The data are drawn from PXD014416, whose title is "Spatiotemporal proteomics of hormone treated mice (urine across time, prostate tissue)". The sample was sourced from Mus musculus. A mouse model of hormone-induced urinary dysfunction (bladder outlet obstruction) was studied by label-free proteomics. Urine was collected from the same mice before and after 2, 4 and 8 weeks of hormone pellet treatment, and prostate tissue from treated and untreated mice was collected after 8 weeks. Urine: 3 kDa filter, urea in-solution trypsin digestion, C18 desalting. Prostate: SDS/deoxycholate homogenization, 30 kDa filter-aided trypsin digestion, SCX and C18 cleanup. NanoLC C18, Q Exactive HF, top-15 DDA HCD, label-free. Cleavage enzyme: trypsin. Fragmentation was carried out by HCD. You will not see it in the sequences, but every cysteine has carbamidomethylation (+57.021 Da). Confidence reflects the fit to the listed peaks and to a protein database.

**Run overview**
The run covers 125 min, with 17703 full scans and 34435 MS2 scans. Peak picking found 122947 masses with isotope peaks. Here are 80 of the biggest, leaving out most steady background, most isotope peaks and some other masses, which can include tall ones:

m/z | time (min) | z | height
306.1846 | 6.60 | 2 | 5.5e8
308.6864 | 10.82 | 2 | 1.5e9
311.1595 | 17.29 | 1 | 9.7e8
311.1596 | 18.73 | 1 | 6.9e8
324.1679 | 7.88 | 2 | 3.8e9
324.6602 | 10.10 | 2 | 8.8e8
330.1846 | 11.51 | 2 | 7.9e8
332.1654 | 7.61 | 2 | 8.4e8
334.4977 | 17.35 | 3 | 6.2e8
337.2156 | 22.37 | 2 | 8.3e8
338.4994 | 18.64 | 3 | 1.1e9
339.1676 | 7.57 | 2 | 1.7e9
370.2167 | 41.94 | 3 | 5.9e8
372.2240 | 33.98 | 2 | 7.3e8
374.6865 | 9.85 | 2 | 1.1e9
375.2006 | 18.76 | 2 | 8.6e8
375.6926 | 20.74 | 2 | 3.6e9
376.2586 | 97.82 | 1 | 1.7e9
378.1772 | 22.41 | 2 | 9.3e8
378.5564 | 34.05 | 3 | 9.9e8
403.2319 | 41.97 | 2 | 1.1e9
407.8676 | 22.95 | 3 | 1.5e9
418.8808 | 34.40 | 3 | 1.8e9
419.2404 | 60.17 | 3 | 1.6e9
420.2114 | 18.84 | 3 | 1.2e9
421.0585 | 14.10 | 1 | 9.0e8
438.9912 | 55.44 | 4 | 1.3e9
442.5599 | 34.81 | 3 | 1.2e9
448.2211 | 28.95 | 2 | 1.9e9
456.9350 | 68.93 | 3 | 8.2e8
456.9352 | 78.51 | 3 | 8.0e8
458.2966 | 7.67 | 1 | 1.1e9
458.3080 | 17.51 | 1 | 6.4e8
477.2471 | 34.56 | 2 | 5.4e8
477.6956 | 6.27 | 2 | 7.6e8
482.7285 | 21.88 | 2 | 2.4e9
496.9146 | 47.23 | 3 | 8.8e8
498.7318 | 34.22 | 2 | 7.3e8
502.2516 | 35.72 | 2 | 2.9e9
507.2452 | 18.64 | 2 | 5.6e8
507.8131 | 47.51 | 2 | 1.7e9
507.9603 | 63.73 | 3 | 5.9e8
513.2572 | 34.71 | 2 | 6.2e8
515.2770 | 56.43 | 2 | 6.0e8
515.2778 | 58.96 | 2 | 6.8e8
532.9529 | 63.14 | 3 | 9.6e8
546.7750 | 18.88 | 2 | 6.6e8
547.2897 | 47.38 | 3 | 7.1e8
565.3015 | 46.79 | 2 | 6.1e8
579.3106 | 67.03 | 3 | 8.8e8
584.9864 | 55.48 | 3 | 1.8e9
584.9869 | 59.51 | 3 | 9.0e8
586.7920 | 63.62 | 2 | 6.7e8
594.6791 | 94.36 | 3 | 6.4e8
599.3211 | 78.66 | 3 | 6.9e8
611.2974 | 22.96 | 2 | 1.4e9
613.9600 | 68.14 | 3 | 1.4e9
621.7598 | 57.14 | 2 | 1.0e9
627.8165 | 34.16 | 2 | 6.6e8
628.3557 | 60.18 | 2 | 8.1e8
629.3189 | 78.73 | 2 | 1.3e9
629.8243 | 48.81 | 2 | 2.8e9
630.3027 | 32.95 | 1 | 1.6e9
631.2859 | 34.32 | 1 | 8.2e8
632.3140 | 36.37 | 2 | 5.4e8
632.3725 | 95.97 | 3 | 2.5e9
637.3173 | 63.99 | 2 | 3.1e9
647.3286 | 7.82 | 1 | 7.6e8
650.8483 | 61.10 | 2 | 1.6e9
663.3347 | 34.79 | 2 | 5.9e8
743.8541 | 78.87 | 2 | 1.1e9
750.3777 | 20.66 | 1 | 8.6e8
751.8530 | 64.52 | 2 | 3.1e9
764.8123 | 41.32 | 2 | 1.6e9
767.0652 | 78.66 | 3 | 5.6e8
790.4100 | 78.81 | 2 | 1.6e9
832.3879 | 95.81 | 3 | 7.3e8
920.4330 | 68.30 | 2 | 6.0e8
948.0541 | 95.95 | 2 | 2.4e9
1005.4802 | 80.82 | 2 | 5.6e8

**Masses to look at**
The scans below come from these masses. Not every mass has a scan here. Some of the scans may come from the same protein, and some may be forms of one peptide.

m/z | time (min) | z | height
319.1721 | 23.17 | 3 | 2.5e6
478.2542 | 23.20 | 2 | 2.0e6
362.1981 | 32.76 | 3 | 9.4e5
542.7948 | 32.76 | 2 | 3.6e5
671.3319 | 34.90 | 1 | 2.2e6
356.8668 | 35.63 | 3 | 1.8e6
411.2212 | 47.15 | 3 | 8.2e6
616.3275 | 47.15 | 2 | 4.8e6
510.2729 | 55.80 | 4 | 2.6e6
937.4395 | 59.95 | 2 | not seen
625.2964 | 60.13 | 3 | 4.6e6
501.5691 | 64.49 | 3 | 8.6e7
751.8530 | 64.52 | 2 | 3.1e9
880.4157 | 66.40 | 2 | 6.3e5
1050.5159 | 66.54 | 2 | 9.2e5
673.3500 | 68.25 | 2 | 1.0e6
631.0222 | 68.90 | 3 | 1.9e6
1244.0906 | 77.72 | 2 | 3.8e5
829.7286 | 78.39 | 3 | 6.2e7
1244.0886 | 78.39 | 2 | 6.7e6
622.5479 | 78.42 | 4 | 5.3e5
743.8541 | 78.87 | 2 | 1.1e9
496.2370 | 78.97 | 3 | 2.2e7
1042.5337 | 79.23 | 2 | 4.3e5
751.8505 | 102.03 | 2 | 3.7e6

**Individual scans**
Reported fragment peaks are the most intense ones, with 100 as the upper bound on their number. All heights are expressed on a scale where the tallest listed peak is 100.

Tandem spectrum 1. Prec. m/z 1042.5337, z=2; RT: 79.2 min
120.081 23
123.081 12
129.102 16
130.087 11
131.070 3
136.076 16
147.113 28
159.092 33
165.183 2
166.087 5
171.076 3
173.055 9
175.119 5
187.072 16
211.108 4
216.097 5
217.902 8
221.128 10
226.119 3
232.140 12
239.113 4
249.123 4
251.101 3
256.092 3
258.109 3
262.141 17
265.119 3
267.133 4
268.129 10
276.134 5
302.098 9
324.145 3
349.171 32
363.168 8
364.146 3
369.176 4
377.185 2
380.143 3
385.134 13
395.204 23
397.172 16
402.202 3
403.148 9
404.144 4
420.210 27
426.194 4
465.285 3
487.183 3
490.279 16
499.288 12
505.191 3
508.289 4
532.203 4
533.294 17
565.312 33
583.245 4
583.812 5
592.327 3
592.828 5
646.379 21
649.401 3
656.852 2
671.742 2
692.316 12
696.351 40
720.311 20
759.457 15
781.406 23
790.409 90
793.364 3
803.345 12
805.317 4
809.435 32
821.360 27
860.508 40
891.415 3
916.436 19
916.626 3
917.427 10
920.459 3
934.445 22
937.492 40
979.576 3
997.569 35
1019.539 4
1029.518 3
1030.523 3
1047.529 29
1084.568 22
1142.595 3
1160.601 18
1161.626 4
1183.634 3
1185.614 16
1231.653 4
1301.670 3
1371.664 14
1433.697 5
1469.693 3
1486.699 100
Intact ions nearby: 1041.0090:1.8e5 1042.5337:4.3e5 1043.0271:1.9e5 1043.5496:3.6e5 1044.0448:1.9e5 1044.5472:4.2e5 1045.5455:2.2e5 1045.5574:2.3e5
Candidate: LINEKDGETFQLMGLYGR (confidence 90%)
Protein: Major urinary protein 11 (Mup11, P04938) (or a close relative)
Ions assigned: 120.08 (imm. F); 136.08 (imm. Y); 175.12 (y1); 232.14 (y2); 302.10 (DGE internal); 377.19 (TFQ internal); 395.20 (y3); 403.15 (DGET internal); 490.28 (y4-H2O); 508.29 (y4); 565.31 (y5); 696.35 (y6); 809.44 (y7); 920.46 (y8-NH3); 937.49 (y8); 1084.57 (y9); 1185.61 (y10); 1371.66 (y12); 1486.70 (y13)

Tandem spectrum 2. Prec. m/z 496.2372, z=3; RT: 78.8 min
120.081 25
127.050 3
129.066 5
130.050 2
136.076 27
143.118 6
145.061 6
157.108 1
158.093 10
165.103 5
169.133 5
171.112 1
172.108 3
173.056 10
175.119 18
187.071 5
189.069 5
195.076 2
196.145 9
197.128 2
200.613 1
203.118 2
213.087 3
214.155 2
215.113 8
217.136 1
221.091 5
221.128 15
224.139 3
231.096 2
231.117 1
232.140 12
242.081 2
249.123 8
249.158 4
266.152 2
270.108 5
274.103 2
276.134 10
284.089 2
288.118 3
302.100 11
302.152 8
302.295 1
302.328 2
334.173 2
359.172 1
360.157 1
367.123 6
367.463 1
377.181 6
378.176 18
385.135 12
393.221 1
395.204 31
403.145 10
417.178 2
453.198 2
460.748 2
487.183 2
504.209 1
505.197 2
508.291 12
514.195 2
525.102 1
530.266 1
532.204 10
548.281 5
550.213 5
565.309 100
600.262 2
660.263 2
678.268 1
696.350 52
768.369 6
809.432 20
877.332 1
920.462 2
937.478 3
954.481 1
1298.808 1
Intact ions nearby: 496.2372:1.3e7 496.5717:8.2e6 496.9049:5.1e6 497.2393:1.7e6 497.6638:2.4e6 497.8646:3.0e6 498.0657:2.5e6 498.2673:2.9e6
Compared with scan 1, this peptide measures about 597.36 Da lighter. Shared peaks include that scan's y1, y2, y3, y4, y5, y6 and y7.
Candidate: DGETFQLMGLYGR (confidence 99%)
Protein: Major urinary protein 11 (Mup11, P04938) (or a close relative)
Ions assigned: 120.08 (imm. F); 136.08 (imm. Y); 143.12 (GL-CO internal); 145.06 (a2); 157.11 (y1-H2O); 158.09 (y1-NH3); 171.11 (GL internal); 173.06 (b2); 175.12 (y1); 187.07 (GE internal); 189.07 (MG internal); 213.09 (ET-H2O internal); 215.11 (y2-NH3); 221.09 (YG internal); 221.13 (TF-CO internal); 231.10 (ET internal); 232.14 (y2); 249.12 (TF internal); 270.11 (GET-H2O internal); 274.10 (a3); 276.13 (FQ internal); 284.09 (b3-H2O); 288.12 (GET internal); 302.10 (b3); 302.15 (LMG internal); 334.17 (GLY internal); 359.17 (TFQ-H2O internal); 377.18 (TFQ internal); 378.18 (y3-NH3); 385.14 (b4-H2O); 395.20 (y3); 403.15 (b4); 508.29 (y4); 532.20 (b5-H2O); 548.28 (y5-NH3); 550.21 (b5); 565.31 (y5); 660.26 (b6-H2O); 678.27 (b6); 696.35 (y6); 809.43 (y7); 920.46 (y8-NH3)

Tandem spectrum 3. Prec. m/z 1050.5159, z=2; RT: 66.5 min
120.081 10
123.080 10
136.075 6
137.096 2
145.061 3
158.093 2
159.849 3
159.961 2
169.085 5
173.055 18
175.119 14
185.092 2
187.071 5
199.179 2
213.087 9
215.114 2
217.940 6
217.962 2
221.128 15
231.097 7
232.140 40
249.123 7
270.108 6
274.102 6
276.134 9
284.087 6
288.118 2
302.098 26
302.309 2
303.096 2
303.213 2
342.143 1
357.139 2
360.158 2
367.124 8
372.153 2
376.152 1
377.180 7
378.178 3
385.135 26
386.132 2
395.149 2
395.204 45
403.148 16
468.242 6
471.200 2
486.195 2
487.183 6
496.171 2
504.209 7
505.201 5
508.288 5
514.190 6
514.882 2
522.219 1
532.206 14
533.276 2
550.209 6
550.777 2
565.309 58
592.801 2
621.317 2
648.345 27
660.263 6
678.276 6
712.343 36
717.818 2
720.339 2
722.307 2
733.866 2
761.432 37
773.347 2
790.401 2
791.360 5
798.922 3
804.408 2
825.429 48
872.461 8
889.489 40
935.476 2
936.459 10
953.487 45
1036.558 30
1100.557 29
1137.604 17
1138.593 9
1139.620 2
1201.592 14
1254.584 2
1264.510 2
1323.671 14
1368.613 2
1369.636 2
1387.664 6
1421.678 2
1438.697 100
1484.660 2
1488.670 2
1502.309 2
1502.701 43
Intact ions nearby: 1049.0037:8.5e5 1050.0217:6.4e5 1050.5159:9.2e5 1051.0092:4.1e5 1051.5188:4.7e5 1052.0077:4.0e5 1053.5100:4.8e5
Compared with scan 1, this peptide measures about 15.96 Da heavier. The peaks in common include that scan's y1, y2, y3, y4 and y5. Moved by the same mass: that scan's y10 to 1201.59.
Candidate: LINEKDGETFQLM(ox)GLYGR (confidence 90%)
Protein: Major urinary protein 11 (Mup11, P04938) (or a close relative)
Ions assigned: 120.08 (imm. F); 136.08 (imm. Y); 145.06 (DG-CO internal); 158.09 (y1-NH3); 173.06 (DG internal); 175.12 (y1); 187.07 (GE internal); 199.18 (a2); 213.09 (ET-H2O internal); 215.11 (y2-NH3); 221.13 (TF-CO internal); 231.10 (ET internal); 232.14 (y2); 249.12 (TF internal); 270.11 (GET-H2O internal); 276.13 (FQ internal); 284.09 (DGE-H2O internal); 288.12 (GET internal); 302.10 (DGE internal); 377.18 (TFQ internal); 378.18 (y3-NH3); 395.20 (y3); 403.15 (DGET internal); 508.29 (y4); 550.78 (y9++); 565.31 (y5); 648.35 (y6-CH4SO); 712.34 (y6); 761.43 (y7-CH4SO); 825.43 (y7); 889.49 (y8-CH4SO); 936.46 (y8-NH3); 953.49 (y8); 1036.56 (y9-CH4SO); 1100.56 (y9); 1137.60 (y10-CH4SO); 1201.59 (y10); 1323.67 (y12-CH4SO); 1387.66 (y12); 1438.70 (y13-CH4SO); 1502.70 (y13)

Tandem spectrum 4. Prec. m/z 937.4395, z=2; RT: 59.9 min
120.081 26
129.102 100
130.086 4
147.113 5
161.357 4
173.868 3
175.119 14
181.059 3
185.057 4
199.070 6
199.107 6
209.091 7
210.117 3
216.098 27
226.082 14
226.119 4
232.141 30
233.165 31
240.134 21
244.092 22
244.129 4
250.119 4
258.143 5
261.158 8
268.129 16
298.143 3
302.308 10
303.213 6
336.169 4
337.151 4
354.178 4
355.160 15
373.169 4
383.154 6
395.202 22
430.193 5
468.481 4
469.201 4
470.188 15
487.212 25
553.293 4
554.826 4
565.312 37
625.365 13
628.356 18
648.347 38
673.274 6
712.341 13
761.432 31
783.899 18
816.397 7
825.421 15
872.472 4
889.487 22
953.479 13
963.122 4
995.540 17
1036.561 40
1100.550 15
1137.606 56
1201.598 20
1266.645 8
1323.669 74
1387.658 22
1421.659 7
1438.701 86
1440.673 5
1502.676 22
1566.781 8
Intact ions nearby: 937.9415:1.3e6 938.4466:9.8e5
Relative to scan 3, the neutral mass is about 226.15 Da lighter. The peaks in common include scan 3's y5, y6, y7, y8, y9, y10, y12 and y13.
Candidate: NEKDGETFQLM(ox)GLYGR (confidence 99%)
Protein: Major urinary protein 11 (Mup11, P04938) (or a close relative)
Ions assigned: 120.08 (imm. F); 175.12 (y1); 216.10 (a2); 226.08 (b2-H2O); 232.14 (y2); 244.09 (b2); 354.18 (b3-H2O); 355.16 (b3-NH3); 373.17 (EKD internal); 395.20 (y3); 430.19 (EKDG internal); 469.20 (b4-H2O); 470.19 (b4-NH3); 487.21 (b4); 565.31 (y5); 648.35 (y6-CH4SO); 673.27 (b6); 712.34 (y6); 761.43 (y7-CH4SO); 825.42 (y7); 889.49 (y8-CH4SO); 953.48 (y8); 1100.55 (y9); 1137.61 (y10-CH4SO); 1201.60 (y10); 1266.65 (y11-CH4SO); 1323.67 (y12-CH4SO); 1387.66 (y12); 1502.68 (y13); 1566.78 (y14-CH4SO)

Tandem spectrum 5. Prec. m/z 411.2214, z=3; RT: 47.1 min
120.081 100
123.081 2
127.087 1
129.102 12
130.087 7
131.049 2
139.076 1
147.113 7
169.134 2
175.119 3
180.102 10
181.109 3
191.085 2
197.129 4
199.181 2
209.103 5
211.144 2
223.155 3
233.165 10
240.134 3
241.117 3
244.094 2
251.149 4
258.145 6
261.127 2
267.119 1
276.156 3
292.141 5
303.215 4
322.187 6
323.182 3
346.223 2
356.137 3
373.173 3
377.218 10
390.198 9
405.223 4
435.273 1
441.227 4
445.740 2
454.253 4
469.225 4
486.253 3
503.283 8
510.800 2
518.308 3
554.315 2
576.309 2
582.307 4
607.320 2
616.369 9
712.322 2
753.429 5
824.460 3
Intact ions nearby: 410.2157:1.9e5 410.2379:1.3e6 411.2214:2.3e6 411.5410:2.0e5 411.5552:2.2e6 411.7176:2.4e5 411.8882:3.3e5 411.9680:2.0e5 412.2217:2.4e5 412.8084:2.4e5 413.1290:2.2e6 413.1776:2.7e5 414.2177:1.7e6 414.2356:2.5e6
Candidate: FLM(ox)AHLINEK (confidence 99%)
Protein: Major urinary protein 11 (Mup11, P04938) (or a close relative)
Ions assigned: 120.08 (imm. F); 129.10 (y1-H2O); 130.09 (y1-NH3); 147.11 (y1); 181.11 (AH-CO internal); 209.10 (AH internal); 223.16 (HL-CO internal); 233.17 (a2); 244.09 (NE internal); 251.15 (HL internal); 258.15 (y2-H2O); 261.13 (LM(ox) internal); 276.16 (y2); 322.19 (AHL internal); 356.14 (M(ox)AH internal); 373.17 (y3-NH3); 377.22 (y6++); 390.20 (y3); 405.22 (precursor-H2O+++); 435.27 (AHLI internal); 454.25 (y8-CH4SO++); 469.23 (LM(ox)AH internal); 486.25 (y8++); 503.28 (y4); 616.37 (y5); 753.43 (y6); 824.46 (y7)

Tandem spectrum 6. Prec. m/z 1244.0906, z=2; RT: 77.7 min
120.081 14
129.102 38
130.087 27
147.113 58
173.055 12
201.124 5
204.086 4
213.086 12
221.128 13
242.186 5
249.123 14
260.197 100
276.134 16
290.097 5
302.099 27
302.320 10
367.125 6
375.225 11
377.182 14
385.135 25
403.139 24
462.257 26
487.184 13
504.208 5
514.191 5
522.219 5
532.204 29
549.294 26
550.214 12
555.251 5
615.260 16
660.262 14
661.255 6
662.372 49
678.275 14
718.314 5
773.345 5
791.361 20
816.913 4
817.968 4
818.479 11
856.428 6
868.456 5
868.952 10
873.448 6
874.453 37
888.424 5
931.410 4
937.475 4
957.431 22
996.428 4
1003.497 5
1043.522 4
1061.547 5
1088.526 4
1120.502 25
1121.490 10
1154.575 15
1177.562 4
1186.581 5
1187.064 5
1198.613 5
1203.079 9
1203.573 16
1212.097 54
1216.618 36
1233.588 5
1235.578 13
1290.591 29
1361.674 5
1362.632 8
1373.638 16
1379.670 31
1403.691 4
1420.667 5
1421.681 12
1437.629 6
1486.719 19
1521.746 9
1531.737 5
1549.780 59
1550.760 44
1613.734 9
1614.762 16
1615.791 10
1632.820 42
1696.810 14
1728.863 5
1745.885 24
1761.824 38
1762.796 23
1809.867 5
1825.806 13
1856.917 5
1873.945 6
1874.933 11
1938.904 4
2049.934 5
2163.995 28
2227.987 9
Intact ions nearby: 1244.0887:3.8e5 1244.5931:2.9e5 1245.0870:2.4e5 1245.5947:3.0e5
Against scan 2, this peptide measures about 1000.48 Da heavier. Shared peaks include scan 2's b2, b3, b5 and b6. Moved by the same mass: that scan's y6 to 1696.81 (y15 here).
Candidate: DGETFQLM(ox)GLYGREPDLSSDIK (confidence 99%)
Protein: Major urinary protein 11 (Mup11, P04938) (or a close relative)
Ions assigned: 120.08 (imm. F); 129.10 (y1-H2O); 130.09 (y1-NH3); 147.11 (y1); 173.06 (b2); 201.12 (LS internal); 213.09 (PD internal); 221.13 (TF-CO internal); 242.19 (y2-H2O); 249.12 (TF internal); 260.20 (y2); 276.13 (FQ internal); 290.10 (SSD internal); 302.10 (b3); 375.23 (y3); 377.18 (TFQ internal); 385.14 (b4-H2O); 462.26 (y4); 522.22 (a5); 532.20 (b5-H2O); 549.29 (y5); 550.21 (b5); 615.26 (PDLSSD internal); 660.26 (b6-H2O); 662.37 (y6); 678.28 (b6); 773.35 (b7-H2O); 791.36 (b7); 874.45 (y8); 1003.50 (y9); 1154.58 (y21-CH4SO++); 1177.56 (y21-H2O++); 1186.58 (y21++); 1198.61 (y11-H2O); 1212.10 (precursor-CH4SO++); 1216.62 (y11); 1235.58 (precursor-NH3++); 1361.67 (y12-H2O); 1379.67 (y12); 1549.78 (y14); 1613.73 (b14); 1632.82 (y15-CH4SO); 1696.81 (y15); 1825.81 (b16); 1938.90 (b17); 2164.00 (b20-CH4SO); 2227.99 (b20)

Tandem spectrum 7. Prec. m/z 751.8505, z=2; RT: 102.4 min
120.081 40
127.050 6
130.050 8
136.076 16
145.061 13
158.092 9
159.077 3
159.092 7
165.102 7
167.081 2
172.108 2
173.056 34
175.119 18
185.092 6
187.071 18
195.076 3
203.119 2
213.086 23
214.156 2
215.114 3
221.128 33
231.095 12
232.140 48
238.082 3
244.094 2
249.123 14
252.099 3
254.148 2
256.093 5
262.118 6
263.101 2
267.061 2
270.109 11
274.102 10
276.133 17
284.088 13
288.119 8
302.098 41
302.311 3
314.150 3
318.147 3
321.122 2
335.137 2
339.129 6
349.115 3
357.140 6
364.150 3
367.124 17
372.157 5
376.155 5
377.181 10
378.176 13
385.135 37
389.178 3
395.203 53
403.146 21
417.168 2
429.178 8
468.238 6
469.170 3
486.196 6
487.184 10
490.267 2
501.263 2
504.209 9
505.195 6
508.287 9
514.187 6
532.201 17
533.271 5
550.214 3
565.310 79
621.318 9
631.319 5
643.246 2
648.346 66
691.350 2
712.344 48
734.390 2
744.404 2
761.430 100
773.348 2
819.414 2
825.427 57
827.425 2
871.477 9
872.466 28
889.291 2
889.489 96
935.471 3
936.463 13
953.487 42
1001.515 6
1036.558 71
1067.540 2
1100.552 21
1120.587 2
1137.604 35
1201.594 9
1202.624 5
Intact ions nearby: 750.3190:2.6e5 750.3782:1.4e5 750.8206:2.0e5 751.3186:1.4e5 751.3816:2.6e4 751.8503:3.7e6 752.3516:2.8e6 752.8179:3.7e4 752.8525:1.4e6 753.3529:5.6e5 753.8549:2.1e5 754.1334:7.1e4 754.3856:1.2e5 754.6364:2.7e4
Against scan 2, this peptide measures about 16.00 Da heavier. Recurring here: that scan's b3, b4, b5, y1, y2, y3, y4 and y5. Moved by the same mass: that scan's y6 to 712.34, y7 to 825.43.
Candidate: DGETFQLM(ox)GLYGR (confidence 99%)
Protein: Major urinary protein 11 (Mup11, P04938) (or a close relative)
Ions assigned: 120.08 (imm. F); 136.08 (imm. Y); 145.06 (a2); 158.09 (y1-NH3); 159.08 (GE-CO internal); 173.06 (b2); 175.12 (y1); 187.07 (GE internal); 215.11 (y2-NH3); 221.13 (TF-CO internal); 232.14 (y2); 249.12 (TF internal); 270.11 (GET-H2O internal); 274.10 (a3); 276.13 (FQ internal); 284.09 (b3-H2O); 288.12 (GET internal); 302.10 (b3); 318.15 (LM(ox)G internal); 377.18 (TFQ internal); 378.18 (y3-NH3); 385.14 (b4-H2O); 395.20 (y3); 403.15 (b4); 490.27 (TFQL internal); 508.29 (y4); 532.20 (b5-H2O); 550.21 (b5); 565.31 (y5); 648.35 (y6-CH4SO); 712.34 (y6); 761.43 (y7-CH4SO); 773.35 (b7-H2O); 825.43 (y7); 889.49 (y8-CH4SO); 936.46 (y8-NH3); 953.49 (y8); 1036.56 (y9-CH4SO); 1100.55 (y9); 1137.60 (y10-CH4SO); 1201.59 (y10)

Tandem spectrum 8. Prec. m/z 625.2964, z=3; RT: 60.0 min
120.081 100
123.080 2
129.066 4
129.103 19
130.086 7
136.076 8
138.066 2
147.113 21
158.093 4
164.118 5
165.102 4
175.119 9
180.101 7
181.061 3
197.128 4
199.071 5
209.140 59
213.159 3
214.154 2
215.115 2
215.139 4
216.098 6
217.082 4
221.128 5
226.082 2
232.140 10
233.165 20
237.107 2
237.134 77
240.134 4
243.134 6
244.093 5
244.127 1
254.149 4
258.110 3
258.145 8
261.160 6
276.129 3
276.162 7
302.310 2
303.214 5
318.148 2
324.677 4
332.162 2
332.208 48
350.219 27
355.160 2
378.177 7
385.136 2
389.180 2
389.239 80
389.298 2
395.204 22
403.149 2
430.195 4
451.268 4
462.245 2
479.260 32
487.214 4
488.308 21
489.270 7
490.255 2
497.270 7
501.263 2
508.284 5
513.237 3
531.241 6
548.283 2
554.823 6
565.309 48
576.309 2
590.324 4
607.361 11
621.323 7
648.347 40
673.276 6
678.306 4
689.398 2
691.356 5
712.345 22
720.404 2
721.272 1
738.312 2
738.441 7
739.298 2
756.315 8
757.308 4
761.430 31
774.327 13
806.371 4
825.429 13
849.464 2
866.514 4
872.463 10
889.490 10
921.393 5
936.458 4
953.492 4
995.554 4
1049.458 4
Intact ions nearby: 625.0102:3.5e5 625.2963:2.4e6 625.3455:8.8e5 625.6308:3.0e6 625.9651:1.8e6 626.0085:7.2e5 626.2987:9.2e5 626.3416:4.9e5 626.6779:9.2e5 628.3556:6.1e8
The same neutral mass as scan 4, in a different charge state and at about the same time. Shared peaks include scan 4's b6, y1, y2, y3, y5, y6, y7 and y8.
Candidate: NEKDGETFQLM(ox)GLYGR (confidence 99%)
Protein: Major urinary protein 11 (Mup11, P04938) (or a close relative)
Ions assigned: 120.08 (imm. F); 136.08 (imm. Y); 158.09 (y1-NH3); 175.12 (y1); 215.12 (y2-NH3); 216.10 (a2); 226.08 (b2-H2O); 232.14 (y2); 244.09 (b2); 318.15 (LM(ox)G internal); 355.16 (b3-NH3); 378.18 (y3-NH3); 395.20 (y3); 403.15 (DGET internal); 430.20 (EKDG internal); 487.21 (b4); 508.28 (y4); 548.28 (y5-NH3); 565.31 (y5); 648.35 (y6-CH4SO); 673.28 (b6); 712.35 (y6); 756.32 (b7-H2O); 761.43 (y7-CH4SO); 774.33 (b7); 825.43 (y7); 889.49 (y8-CH4SO); 921.39 (b8); 936.46 (y8-NH3); 953.49 (y8); 1049.46 (b9)

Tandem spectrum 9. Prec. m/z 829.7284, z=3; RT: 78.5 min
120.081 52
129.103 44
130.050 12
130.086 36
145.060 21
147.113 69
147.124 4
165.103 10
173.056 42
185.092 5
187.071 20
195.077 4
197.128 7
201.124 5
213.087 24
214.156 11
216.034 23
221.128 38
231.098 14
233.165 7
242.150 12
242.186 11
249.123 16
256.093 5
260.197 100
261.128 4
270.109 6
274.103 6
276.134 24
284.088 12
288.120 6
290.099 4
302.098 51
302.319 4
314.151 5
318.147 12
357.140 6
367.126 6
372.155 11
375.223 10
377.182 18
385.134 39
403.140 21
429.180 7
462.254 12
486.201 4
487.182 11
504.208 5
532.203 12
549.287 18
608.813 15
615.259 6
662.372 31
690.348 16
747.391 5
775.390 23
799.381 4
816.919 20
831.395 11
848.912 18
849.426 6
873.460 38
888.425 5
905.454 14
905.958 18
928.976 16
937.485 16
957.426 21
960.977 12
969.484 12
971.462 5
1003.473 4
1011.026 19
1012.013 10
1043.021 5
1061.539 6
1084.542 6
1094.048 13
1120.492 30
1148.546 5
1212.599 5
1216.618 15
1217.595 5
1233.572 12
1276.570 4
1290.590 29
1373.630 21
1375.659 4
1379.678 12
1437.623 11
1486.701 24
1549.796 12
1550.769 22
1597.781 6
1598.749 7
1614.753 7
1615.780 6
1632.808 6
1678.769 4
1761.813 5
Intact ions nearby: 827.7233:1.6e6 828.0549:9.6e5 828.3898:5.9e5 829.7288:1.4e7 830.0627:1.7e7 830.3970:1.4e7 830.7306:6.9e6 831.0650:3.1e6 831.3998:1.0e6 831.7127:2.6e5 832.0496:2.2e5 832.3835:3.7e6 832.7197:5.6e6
Same neutral mass as scan 6, in a different charge state. Shared peaks include that scan's y2, y3, y4, y5, y6, y11, y12 and y14.
Candidate: DGETFQLM(ox)GLYGREPDLSSDIK (confidence 99%)
Protein: Major urinary protein 11 (Mup11, P04938) (or a close relative)
Ions assigned: 120.08 (imm. F); 129.10 (y1-H2O); 130.09 (y1-NH3); 145.06 (a2); 147.11 (y1); 173.06 (b2); 185.09 (PD-CO internal); 187.07 (GE internal); 201.12 (LS internal); 213.09 (PD internal); 214.16 (QL-CO internal); 221.13 (TF-CO internal); 231.10 (ET internal); 242.15 (QL internal); 242.19 (y2-H2O); 249.12 (TF internal); 260.20 (y2); 261.13 (LM(ox) internal); 270.11 (GET-H2O internal); 274.10 (a3); 276.13 (FQ internal); 284.09 (b3-H2O); 288.12 (GET internal); 290.10 (SSD internal); 302.10 (b3); 318.15 (LM(ox)G internal); 375.22 (y3); 377.18 (TFQ internal); 385.13 (b4-H2O); 462.25 (y4); 532.20 (b5-H2O); 549.29 (y5); 608.81 (y11++); 615.26 (PDLSSD internal); 662.37 (y6); 690.35 (y12++); 775.39 (y14++); 816.92 (y15-CH4SO++); 848.91 (y15++); 873.46 (y16-CH4SO++); 905.45 (y16++); 905.96 (y16++ iso1); 937.49 (y17-CH4SO++); 960.98 (y17-NH3++); 969.48 (y17++); 1011.03 (y18-CH4SO++); 1043.02 (y18++); 1084.54 (y19-H2O++); 1216.62 (y11); 1379.68 (y12); 1549.80 (y14); 1761.81 (b16-CH4SO)

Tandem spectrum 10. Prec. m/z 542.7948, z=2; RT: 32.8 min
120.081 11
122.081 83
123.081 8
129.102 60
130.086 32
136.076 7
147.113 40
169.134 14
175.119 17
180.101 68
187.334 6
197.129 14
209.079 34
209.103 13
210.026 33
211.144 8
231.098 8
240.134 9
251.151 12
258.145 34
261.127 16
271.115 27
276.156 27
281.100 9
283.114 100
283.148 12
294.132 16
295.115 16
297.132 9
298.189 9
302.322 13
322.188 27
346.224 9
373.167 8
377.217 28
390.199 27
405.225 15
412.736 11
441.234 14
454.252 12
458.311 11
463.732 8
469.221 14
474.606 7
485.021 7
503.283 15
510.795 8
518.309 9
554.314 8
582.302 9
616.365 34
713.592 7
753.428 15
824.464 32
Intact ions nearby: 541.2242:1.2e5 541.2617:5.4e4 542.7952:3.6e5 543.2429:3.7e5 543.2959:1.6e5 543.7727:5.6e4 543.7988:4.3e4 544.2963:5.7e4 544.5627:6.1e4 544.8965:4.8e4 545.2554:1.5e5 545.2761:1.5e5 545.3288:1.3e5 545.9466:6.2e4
Compared with scan 5, the neutral mass is about 147.07 Da lighter. Recurring here: scan 5's y1, y2, y3, y4, y5, y6, y6++ and y7.
Candidate: LM(ox)AHLINEK (confidence 99%)
Protein: Major urinary protein 11 (Mup11, P04938) (or a close relative)
Ions assigned: 129.10 (y1-H2O); 130.09 (y1-NH3); 147.11 (y1); 197.13 (b2-CH4SO); 258.15 (y2-H2O); 261.13 (b2); 276.16 (y2); 322.19 (AHL internal); 377.22 (y6++); 390.20 (y3); 405.23 (b7++); 412.74 (y7++); 469.22 (b4); 503.28 (y4); 510.80 (precursor-CH4SO++); 518.31 (b5-CH4SO); 554.31 (a5); 582.30 (b5); 616.37 (y5); 753.43 (y6); 824.46 (y7)

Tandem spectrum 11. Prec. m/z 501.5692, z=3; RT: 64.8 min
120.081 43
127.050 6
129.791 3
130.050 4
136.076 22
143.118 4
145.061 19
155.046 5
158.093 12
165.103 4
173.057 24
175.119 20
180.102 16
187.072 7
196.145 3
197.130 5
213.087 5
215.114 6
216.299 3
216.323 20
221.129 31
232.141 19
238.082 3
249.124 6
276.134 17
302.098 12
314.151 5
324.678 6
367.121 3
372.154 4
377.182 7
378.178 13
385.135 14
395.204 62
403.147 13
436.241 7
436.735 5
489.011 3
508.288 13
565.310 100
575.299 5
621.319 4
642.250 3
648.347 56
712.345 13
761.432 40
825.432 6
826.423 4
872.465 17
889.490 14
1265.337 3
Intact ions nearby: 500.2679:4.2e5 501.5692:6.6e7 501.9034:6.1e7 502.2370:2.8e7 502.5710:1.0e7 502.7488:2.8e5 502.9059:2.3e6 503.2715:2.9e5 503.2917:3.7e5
Same neutral mass as scan 7, in a different charge state, but 38 min earlier. Shared peaks include scan 7's b4, y1, y2, y3, y4, y5, y6 and y7.
Candidate: DGETFQLM(ox)GLYGR (confidence 99%)
Protein: Major urinary protein 11 (Mup11, P04938) (or a close relative)
Ions assigned: 120.08 (imm. F); 136.08 (imm. Y); 145.06 (a2); 155.05 (b2-H2O); 158.09 (y1-NH3); 173.06 (b2); 175.12 (y1); 187.07 (GE internal); 215.11 (y2-NH3); 221.13 (TF-CO internal); 232.14 (y2); 249.12 (TF internal); 276.13 (FQ internal); 302.10 (b3); 377.18 (TFQ internal); 378.18 (y3-NH3); 385.14 (b4-H2O); 395.20 (y3); 403.15 (b4); 508.29 (y4); 565.31 (y5); 648.35 (y6-CH4SO); 712.35 (y6); 761.43 (y7-CH4SO); 825.43 (y7); 889.49 (y8-CH4SO)

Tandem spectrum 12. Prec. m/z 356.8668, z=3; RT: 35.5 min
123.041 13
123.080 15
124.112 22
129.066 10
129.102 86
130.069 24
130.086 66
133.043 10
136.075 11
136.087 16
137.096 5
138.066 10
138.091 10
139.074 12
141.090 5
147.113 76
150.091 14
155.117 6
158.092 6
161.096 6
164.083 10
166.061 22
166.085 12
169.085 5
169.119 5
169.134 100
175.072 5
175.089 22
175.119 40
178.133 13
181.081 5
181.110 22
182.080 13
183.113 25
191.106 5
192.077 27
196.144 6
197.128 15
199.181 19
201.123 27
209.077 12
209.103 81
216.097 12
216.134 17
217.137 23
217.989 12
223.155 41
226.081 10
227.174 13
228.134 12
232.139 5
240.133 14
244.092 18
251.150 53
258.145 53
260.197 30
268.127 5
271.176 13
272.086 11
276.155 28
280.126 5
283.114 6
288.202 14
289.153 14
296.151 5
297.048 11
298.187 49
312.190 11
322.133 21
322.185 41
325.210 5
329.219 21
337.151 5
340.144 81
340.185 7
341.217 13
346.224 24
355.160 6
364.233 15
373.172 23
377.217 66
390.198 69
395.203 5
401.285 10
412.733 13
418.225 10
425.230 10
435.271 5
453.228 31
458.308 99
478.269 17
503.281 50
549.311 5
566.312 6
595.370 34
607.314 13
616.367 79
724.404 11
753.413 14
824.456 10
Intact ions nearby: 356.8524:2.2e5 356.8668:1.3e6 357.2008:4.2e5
Compared with scan 10, this peptide measures about 16.00 Da lighter. Shared peaks include that scan's y1, y2, y3, y4, y5, y6++, y7 and y7++. Moved by the same mass: scan 10's b4 to 453.23, b5 to 566.31.
Candidate: LMAHLINEK (confidence 99%)
Protein: Major urinary protein 11 (Mup11, P04938) (or a close relative)
Ions assigned: 129.10 (y1-H2O); 130.07 (y2-NH3++); 130.09 (y1-NH3); 147.11 (y1); 217.14 (a2); 258.15 (y2-H2O); 276.16 (y2); 322.19 (AHL internal); 340.14 (MAH internal); 341.22 (LIN internal); 364.23 (HLI internal); 373.17 (y3-NH3); 377.22 (y6++); 390.20 (y3); 412.73 (y7++); 425.23 (a4); 435.27 (AHLI internal); 453.23 (b4); 503.28 (y4); 566.31 (b5); 616.37 (y5); 824.46 (y7)

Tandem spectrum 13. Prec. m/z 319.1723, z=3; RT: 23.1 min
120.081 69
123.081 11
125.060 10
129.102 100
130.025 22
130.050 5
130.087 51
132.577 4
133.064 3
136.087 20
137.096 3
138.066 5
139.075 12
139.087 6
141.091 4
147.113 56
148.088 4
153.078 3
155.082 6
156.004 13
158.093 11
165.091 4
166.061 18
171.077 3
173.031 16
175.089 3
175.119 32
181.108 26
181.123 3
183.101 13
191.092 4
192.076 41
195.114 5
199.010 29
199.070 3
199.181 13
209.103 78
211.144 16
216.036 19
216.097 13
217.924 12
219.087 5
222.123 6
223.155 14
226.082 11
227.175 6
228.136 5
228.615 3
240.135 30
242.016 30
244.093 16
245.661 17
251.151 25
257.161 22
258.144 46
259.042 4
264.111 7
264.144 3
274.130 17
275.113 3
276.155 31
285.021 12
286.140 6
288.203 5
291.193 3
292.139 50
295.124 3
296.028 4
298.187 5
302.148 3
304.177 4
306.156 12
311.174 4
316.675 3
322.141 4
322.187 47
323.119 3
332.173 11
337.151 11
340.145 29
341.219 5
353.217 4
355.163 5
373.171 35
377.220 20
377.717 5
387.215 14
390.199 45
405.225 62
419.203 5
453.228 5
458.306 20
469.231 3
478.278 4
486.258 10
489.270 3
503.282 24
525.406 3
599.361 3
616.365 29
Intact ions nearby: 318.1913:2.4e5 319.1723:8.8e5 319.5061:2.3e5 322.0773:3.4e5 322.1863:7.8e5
Relative to scan 12, this peptide measures about 113.08 Da lighter. The peaks in common include that scan's y1, y2, y3, y4, y5 and y6++. Moved by the same mass: scan 12's b4 to 340.15 (b3 here), b5 to 453.23 (b4 here).
Candidate: MAHLINEK (confidence 99%)
Protein: Major urinary protein 11 (Mup11, P04938) (or a close relative)
Ions assigned: 129.10 (y1-H2O); 130.09 (y1-NH3); 147.11 (y1); 175.09 (a2); 258.14 (y2-H2O); 276.16 (y2); 322.19 (AHL internal); 340.15 (b3); 341.22 (LIN internal); 373.17 (y3-NH3); 377.22 (y6++); 390.20 (y3); 453.23 (b4); 478.28 (HLIN internal); 486.26 (y4-NH3); 503.28 (y4); 616.37 (y5)

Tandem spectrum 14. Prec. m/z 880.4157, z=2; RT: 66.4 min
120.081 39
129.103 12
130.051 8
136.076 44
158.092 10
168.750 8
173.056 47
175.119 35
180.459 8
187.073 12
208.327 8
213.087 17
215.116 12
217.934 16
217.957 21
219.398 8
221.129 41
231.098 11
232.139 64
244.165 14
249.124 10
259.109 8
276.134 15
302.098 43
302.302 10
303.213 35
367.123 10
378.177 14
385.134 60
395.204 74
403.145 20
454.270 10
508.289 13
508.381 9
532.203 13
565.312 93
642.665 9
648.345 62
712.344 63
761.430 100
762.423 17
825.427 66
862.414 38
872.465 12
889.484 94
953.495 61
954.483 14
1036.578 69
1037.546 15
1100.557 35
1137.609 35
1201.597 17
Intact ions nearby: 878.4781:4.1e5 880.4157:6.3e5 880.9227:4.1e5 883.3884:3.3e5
Against scan 4, the neutral mass is about 114.05 Da lighter. The peaks in common include scan 4's y2, y3, y5, y6, y7, y8, y9 and y10.
Candidate: EKDGETFQLM(ox)GLYGR (confidence 99%)
Protein: Major urinary protein 11 (Mup11, P04938) (or a close relative)
Ions assigned: 120.08 (imm. F); 136.08 (imm. Y); 158.09 (y1-NH3); 173.06 (DG internal); 175.12 (y1); 187.07 (GE internal); 213.09 (ET-H2O internal); 215.12 (y2-NH3); 221.13 (TF-CO internal); 231.10 (ET internal); 232.14 (y2); 249.12 (TF internal); 276.13 (FQ internal); 302.10 (DGE internal); 378.18 (y3-NH3); 395.20 (y3); 403.15 (DGET internal); 508.29 (y4); 565.31 (y5); 648.35 (y6-CH4SO); 712.34 (y6); 761.43 (y7-CH4SO); 825.43 (y7); 889.48 (y8-CH4SO); 953.50 (y8); 1100.56 (y9); 1137.61 (y10-CH4SO); 1201.60 (y10)

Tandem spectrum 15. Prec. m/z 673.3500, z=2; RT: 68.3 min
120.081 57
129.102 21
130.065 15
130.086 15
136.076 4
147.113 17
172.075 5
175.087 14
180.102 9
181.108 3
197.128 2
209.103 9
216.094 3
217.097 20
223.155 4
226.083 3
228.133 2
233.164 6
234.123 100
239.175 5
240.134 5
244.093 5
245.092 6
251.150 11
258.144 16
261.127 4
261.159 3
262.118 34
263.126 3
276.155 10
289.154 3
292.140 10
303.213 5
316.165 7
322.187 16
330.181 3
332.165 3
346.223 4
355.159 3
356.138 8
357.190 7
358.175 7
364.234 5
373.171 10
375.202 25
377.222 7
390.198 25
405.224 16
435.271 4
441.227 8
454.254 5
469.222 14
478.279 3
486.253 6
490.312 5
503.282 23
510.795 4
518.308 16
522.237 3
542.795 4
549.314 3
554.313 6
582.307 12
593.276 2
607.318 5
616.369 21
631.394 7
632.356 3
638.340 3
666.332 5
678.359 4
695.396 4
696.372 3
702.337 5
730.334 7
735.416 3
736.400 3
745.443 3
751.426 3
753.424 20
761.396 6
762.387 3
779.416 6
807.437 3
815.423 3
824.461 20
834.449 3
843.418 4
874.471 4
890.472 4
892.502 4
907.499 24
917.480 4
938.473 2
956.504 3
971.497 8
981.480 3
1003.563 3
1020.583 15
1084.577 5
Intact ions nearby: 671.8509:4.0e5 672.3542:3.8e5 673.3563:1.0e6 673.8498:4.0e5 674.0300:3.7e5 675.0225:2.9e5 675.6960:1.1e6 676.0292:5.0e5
Compared with scan 5, the neutral mass is about 114.04 Da heavier. Shared peaks include that scan's y1, y2, y3, y4, y5, y6, y7 and y8++.
Candidate: NFLM(ox)AHLINEK (confidence 99%)
Protein: Major urinary protein 11 (Mup11, P04938) (or a close relative)
Ions assigned: 120.08 (imm. F); 129.10 (y1-H2O); 130.09 (y1-NH3); 147.11 (y1); 181.11 (AH-CO internal); 209.10 (AH internal); 223.16 (HL-CO internal); 226.08 (NE-H2O internal); 228.13 (IN internal); 233.16 (FL-CO internal); 234.12 (a2); 244.09 (NE internal); 245.09 (b2-NH3); 251.15 (HL internal); 258.14 (y2-H2O); 261.13 (LM(ox) internal); 261.16 (FL internal); 262.12 (b2); 276.16 (y2); 322.19 (AHL internal); 332.17 (LM(ox)A internal); 356.14 (M(ox)AH internal); 357.19 (b3-H2O); 358.18 (b3-NH3); 364.23 (HLI internal); 373.17 (y3-NH3); 375.20 (b3); 390.20 (y3); 435.27 (AHLI internal); 454.25 (y8-CH4SO++); 469.22 (LM(ox)AH internal); 478.28 (HLIN internal); 486.25 (y8++); 503.28 (y4); 510.80 (y9-CH4SO++); 522.24 (b4); 542.80 (y9++); 593.28 (b5); 607.32 (y10-H2O++); 616.37 (y5); 666.33 (b6-CH4SO); 702.34 (a6); 730.33 (b6); 735.42 (y6-H2O); 736.40 (y6-NH3); 753.42 (y6); 779.42 (b7-CH4SO); 807.44 (y7-NH3); 815.42 (a7); 824.46 (y7); 843.42 (b7); 892.50 (b8-CH4SO); 907.50 (y8-CH4SO); 956.50 (b8); 971.50 (y8); 1020.58 (y9-CH4SO); 1084.58 (y9)

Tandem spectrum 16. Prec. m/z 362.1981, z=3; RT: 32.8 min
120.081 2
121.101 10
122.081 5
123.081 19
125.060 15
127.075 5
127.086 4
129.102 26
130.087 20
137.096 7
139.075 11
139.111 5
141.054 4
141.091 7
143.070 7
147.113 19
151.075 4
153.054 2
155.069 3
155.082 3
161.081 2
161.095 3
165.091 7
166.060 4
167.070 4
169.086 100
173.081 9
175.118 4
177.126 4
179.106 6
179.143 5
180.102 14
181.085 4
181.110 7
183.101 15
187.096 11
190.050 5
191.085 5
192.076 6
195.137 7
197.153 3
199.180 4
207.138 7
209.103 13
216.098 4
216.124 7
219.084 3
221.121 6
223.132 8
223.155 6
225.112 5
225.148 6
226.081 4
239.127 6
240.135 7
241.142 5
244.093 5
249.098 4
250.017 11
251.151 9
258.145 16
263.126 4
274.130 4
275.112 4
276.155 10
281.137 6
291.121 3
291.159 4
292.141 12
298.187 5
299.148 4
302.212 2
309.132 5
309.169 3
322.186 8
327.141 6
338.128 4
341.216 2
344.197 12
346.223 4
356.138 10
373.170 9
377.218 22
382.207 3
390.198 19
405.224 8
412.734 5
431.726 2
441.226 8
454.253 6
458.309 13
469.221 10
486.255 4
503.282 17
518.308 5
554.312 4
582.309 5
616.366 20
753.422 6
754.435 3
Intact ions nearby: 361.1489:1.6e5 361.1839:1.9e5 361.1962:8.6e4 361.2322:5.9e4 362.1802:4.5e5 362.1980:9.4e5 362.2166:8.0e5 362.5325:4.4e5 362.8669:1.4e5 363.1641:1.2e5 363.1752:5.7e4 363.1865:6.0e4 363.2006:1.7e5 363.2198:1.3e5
Same neutral mass as scan 10, at another charge and at about the same time. Shared peaks include scan 10's y1, y2, y3, y4, y5, y6, y6++ and y7++.
Candidate: LM(ox)AHLINEK (confidence 99%)
Protein: Major urinary protein 11 (Mup11, P04938) (or a close relative)
Ions assigned: 129.10 (y1-H2O); 130.09 (y1-NH3); 147.11 (y1); 258.15 (y2-H2O); 276.16 (y2); 322.19 (AHL internal); 341.22 (LIN internal); 356.14 (M(ox)AH internal); 373.17 (y3-NH3); 377.22 (y6++); 390.20 (y3); 405.22 (b7++); 412.73 (y7++); 441.23 (a4); 454.25 (y8-CH4SO++); 469.22 (b4); 486.26 (y8++); 503.28 (y4); 518.31 (b5-CH4SO); 554.31 (a5); 582.31 (b5); 616.37 (y5); 753.42 (y6)

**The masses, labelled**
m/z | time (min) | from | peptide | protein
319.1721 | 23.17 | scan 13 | MAHLINEK | Mup11 (or a close relative)
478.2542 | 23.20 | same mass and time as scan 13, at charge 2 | MAHLINEK | Mup11 (or a close relative)
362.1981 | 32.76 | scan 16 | LM(ox)AHLINEK | Mup11 (or a close relative)
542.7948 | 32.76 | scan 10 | LM(ox)AHLINEK | Mup11 (or a close relative)
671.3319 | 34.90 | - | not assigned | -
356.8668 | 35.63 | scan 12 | LMAHLINEK | Mup11 (or a close relative)
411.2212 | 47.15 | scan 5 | FLM(ox)AHLINEK | Mup11 (or a close relative)
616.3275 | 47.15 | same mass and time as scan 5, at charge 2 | FLM(ox)AHLINEK | Mup11 (or a close relative)
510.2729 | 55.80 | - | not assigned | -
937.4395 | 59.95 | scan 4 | NEKDGETFQLM(ox)GLYGR | Mup11 (or a close relative)
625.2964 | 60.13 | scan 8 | NEKDGETFQLM(ox)GLYGR | Mup11 (or a close relative)
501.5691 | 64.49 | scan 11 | DGETFQLM(ox)GLYGR | Mup11 (or a close relative)
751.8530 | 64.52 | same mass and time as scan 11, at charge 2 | DGETFQLM(ox)GLYGR | Mup11 (or a close relative)
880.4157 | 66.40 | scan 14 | EKDGETFQLM(ox)GLYGR | Mup11 (or a close relative)
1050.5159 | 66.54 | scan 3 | LINEKDGETFQLM(ox)GLYGR | Mup11 (or a close relative)
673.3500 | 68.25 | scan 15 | NFLM(ox)AHLINEK | Mup11 (or a close relative)
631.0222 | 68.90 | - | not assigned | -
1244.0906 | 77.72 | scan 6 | DGETFQLM(ox)GLYGREPDLSSDIK | Mup11 (or a close relative)
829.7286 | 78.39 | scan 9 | DGETFQLM(ox)GLYGREPDLSSDIK | Mup11 (or a close relative)
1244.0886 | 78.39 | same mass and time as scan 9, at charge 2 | DGETFQLM(ox)GLYGREPDLSSDIK | Mup11 (or a close relative)
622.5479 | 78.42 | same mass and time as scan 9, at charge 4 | DGETFQLM(ox)GLYGREPDLSSDIK | Mup11 (or a close relative)
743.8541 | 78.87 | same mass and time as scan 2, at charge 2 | DGETFQLMGLYGR | Mup11 (or a close relative)
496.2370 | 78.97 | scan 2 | DGETFQLMGLYGR | Mup11 (or a close relative)
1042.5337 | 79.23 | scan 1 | LINEKDGETFQLMGLYGR | Mup11 (or a close relative)
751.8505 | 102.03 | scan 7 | DGETFQLM(ox)GLYGR | Mup11 (or a close relative)

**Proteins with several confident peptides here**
- Scans 1, 2, 3, 4, 5, 6, 7, 8, 9, 10, 11, 12, 13, 14, 15 and 16: 9 peptides of Major urinary protein 11 (Mup11, P04938). These scans cover residues 118-150 of its 181 residues. Each could also come from a close relative.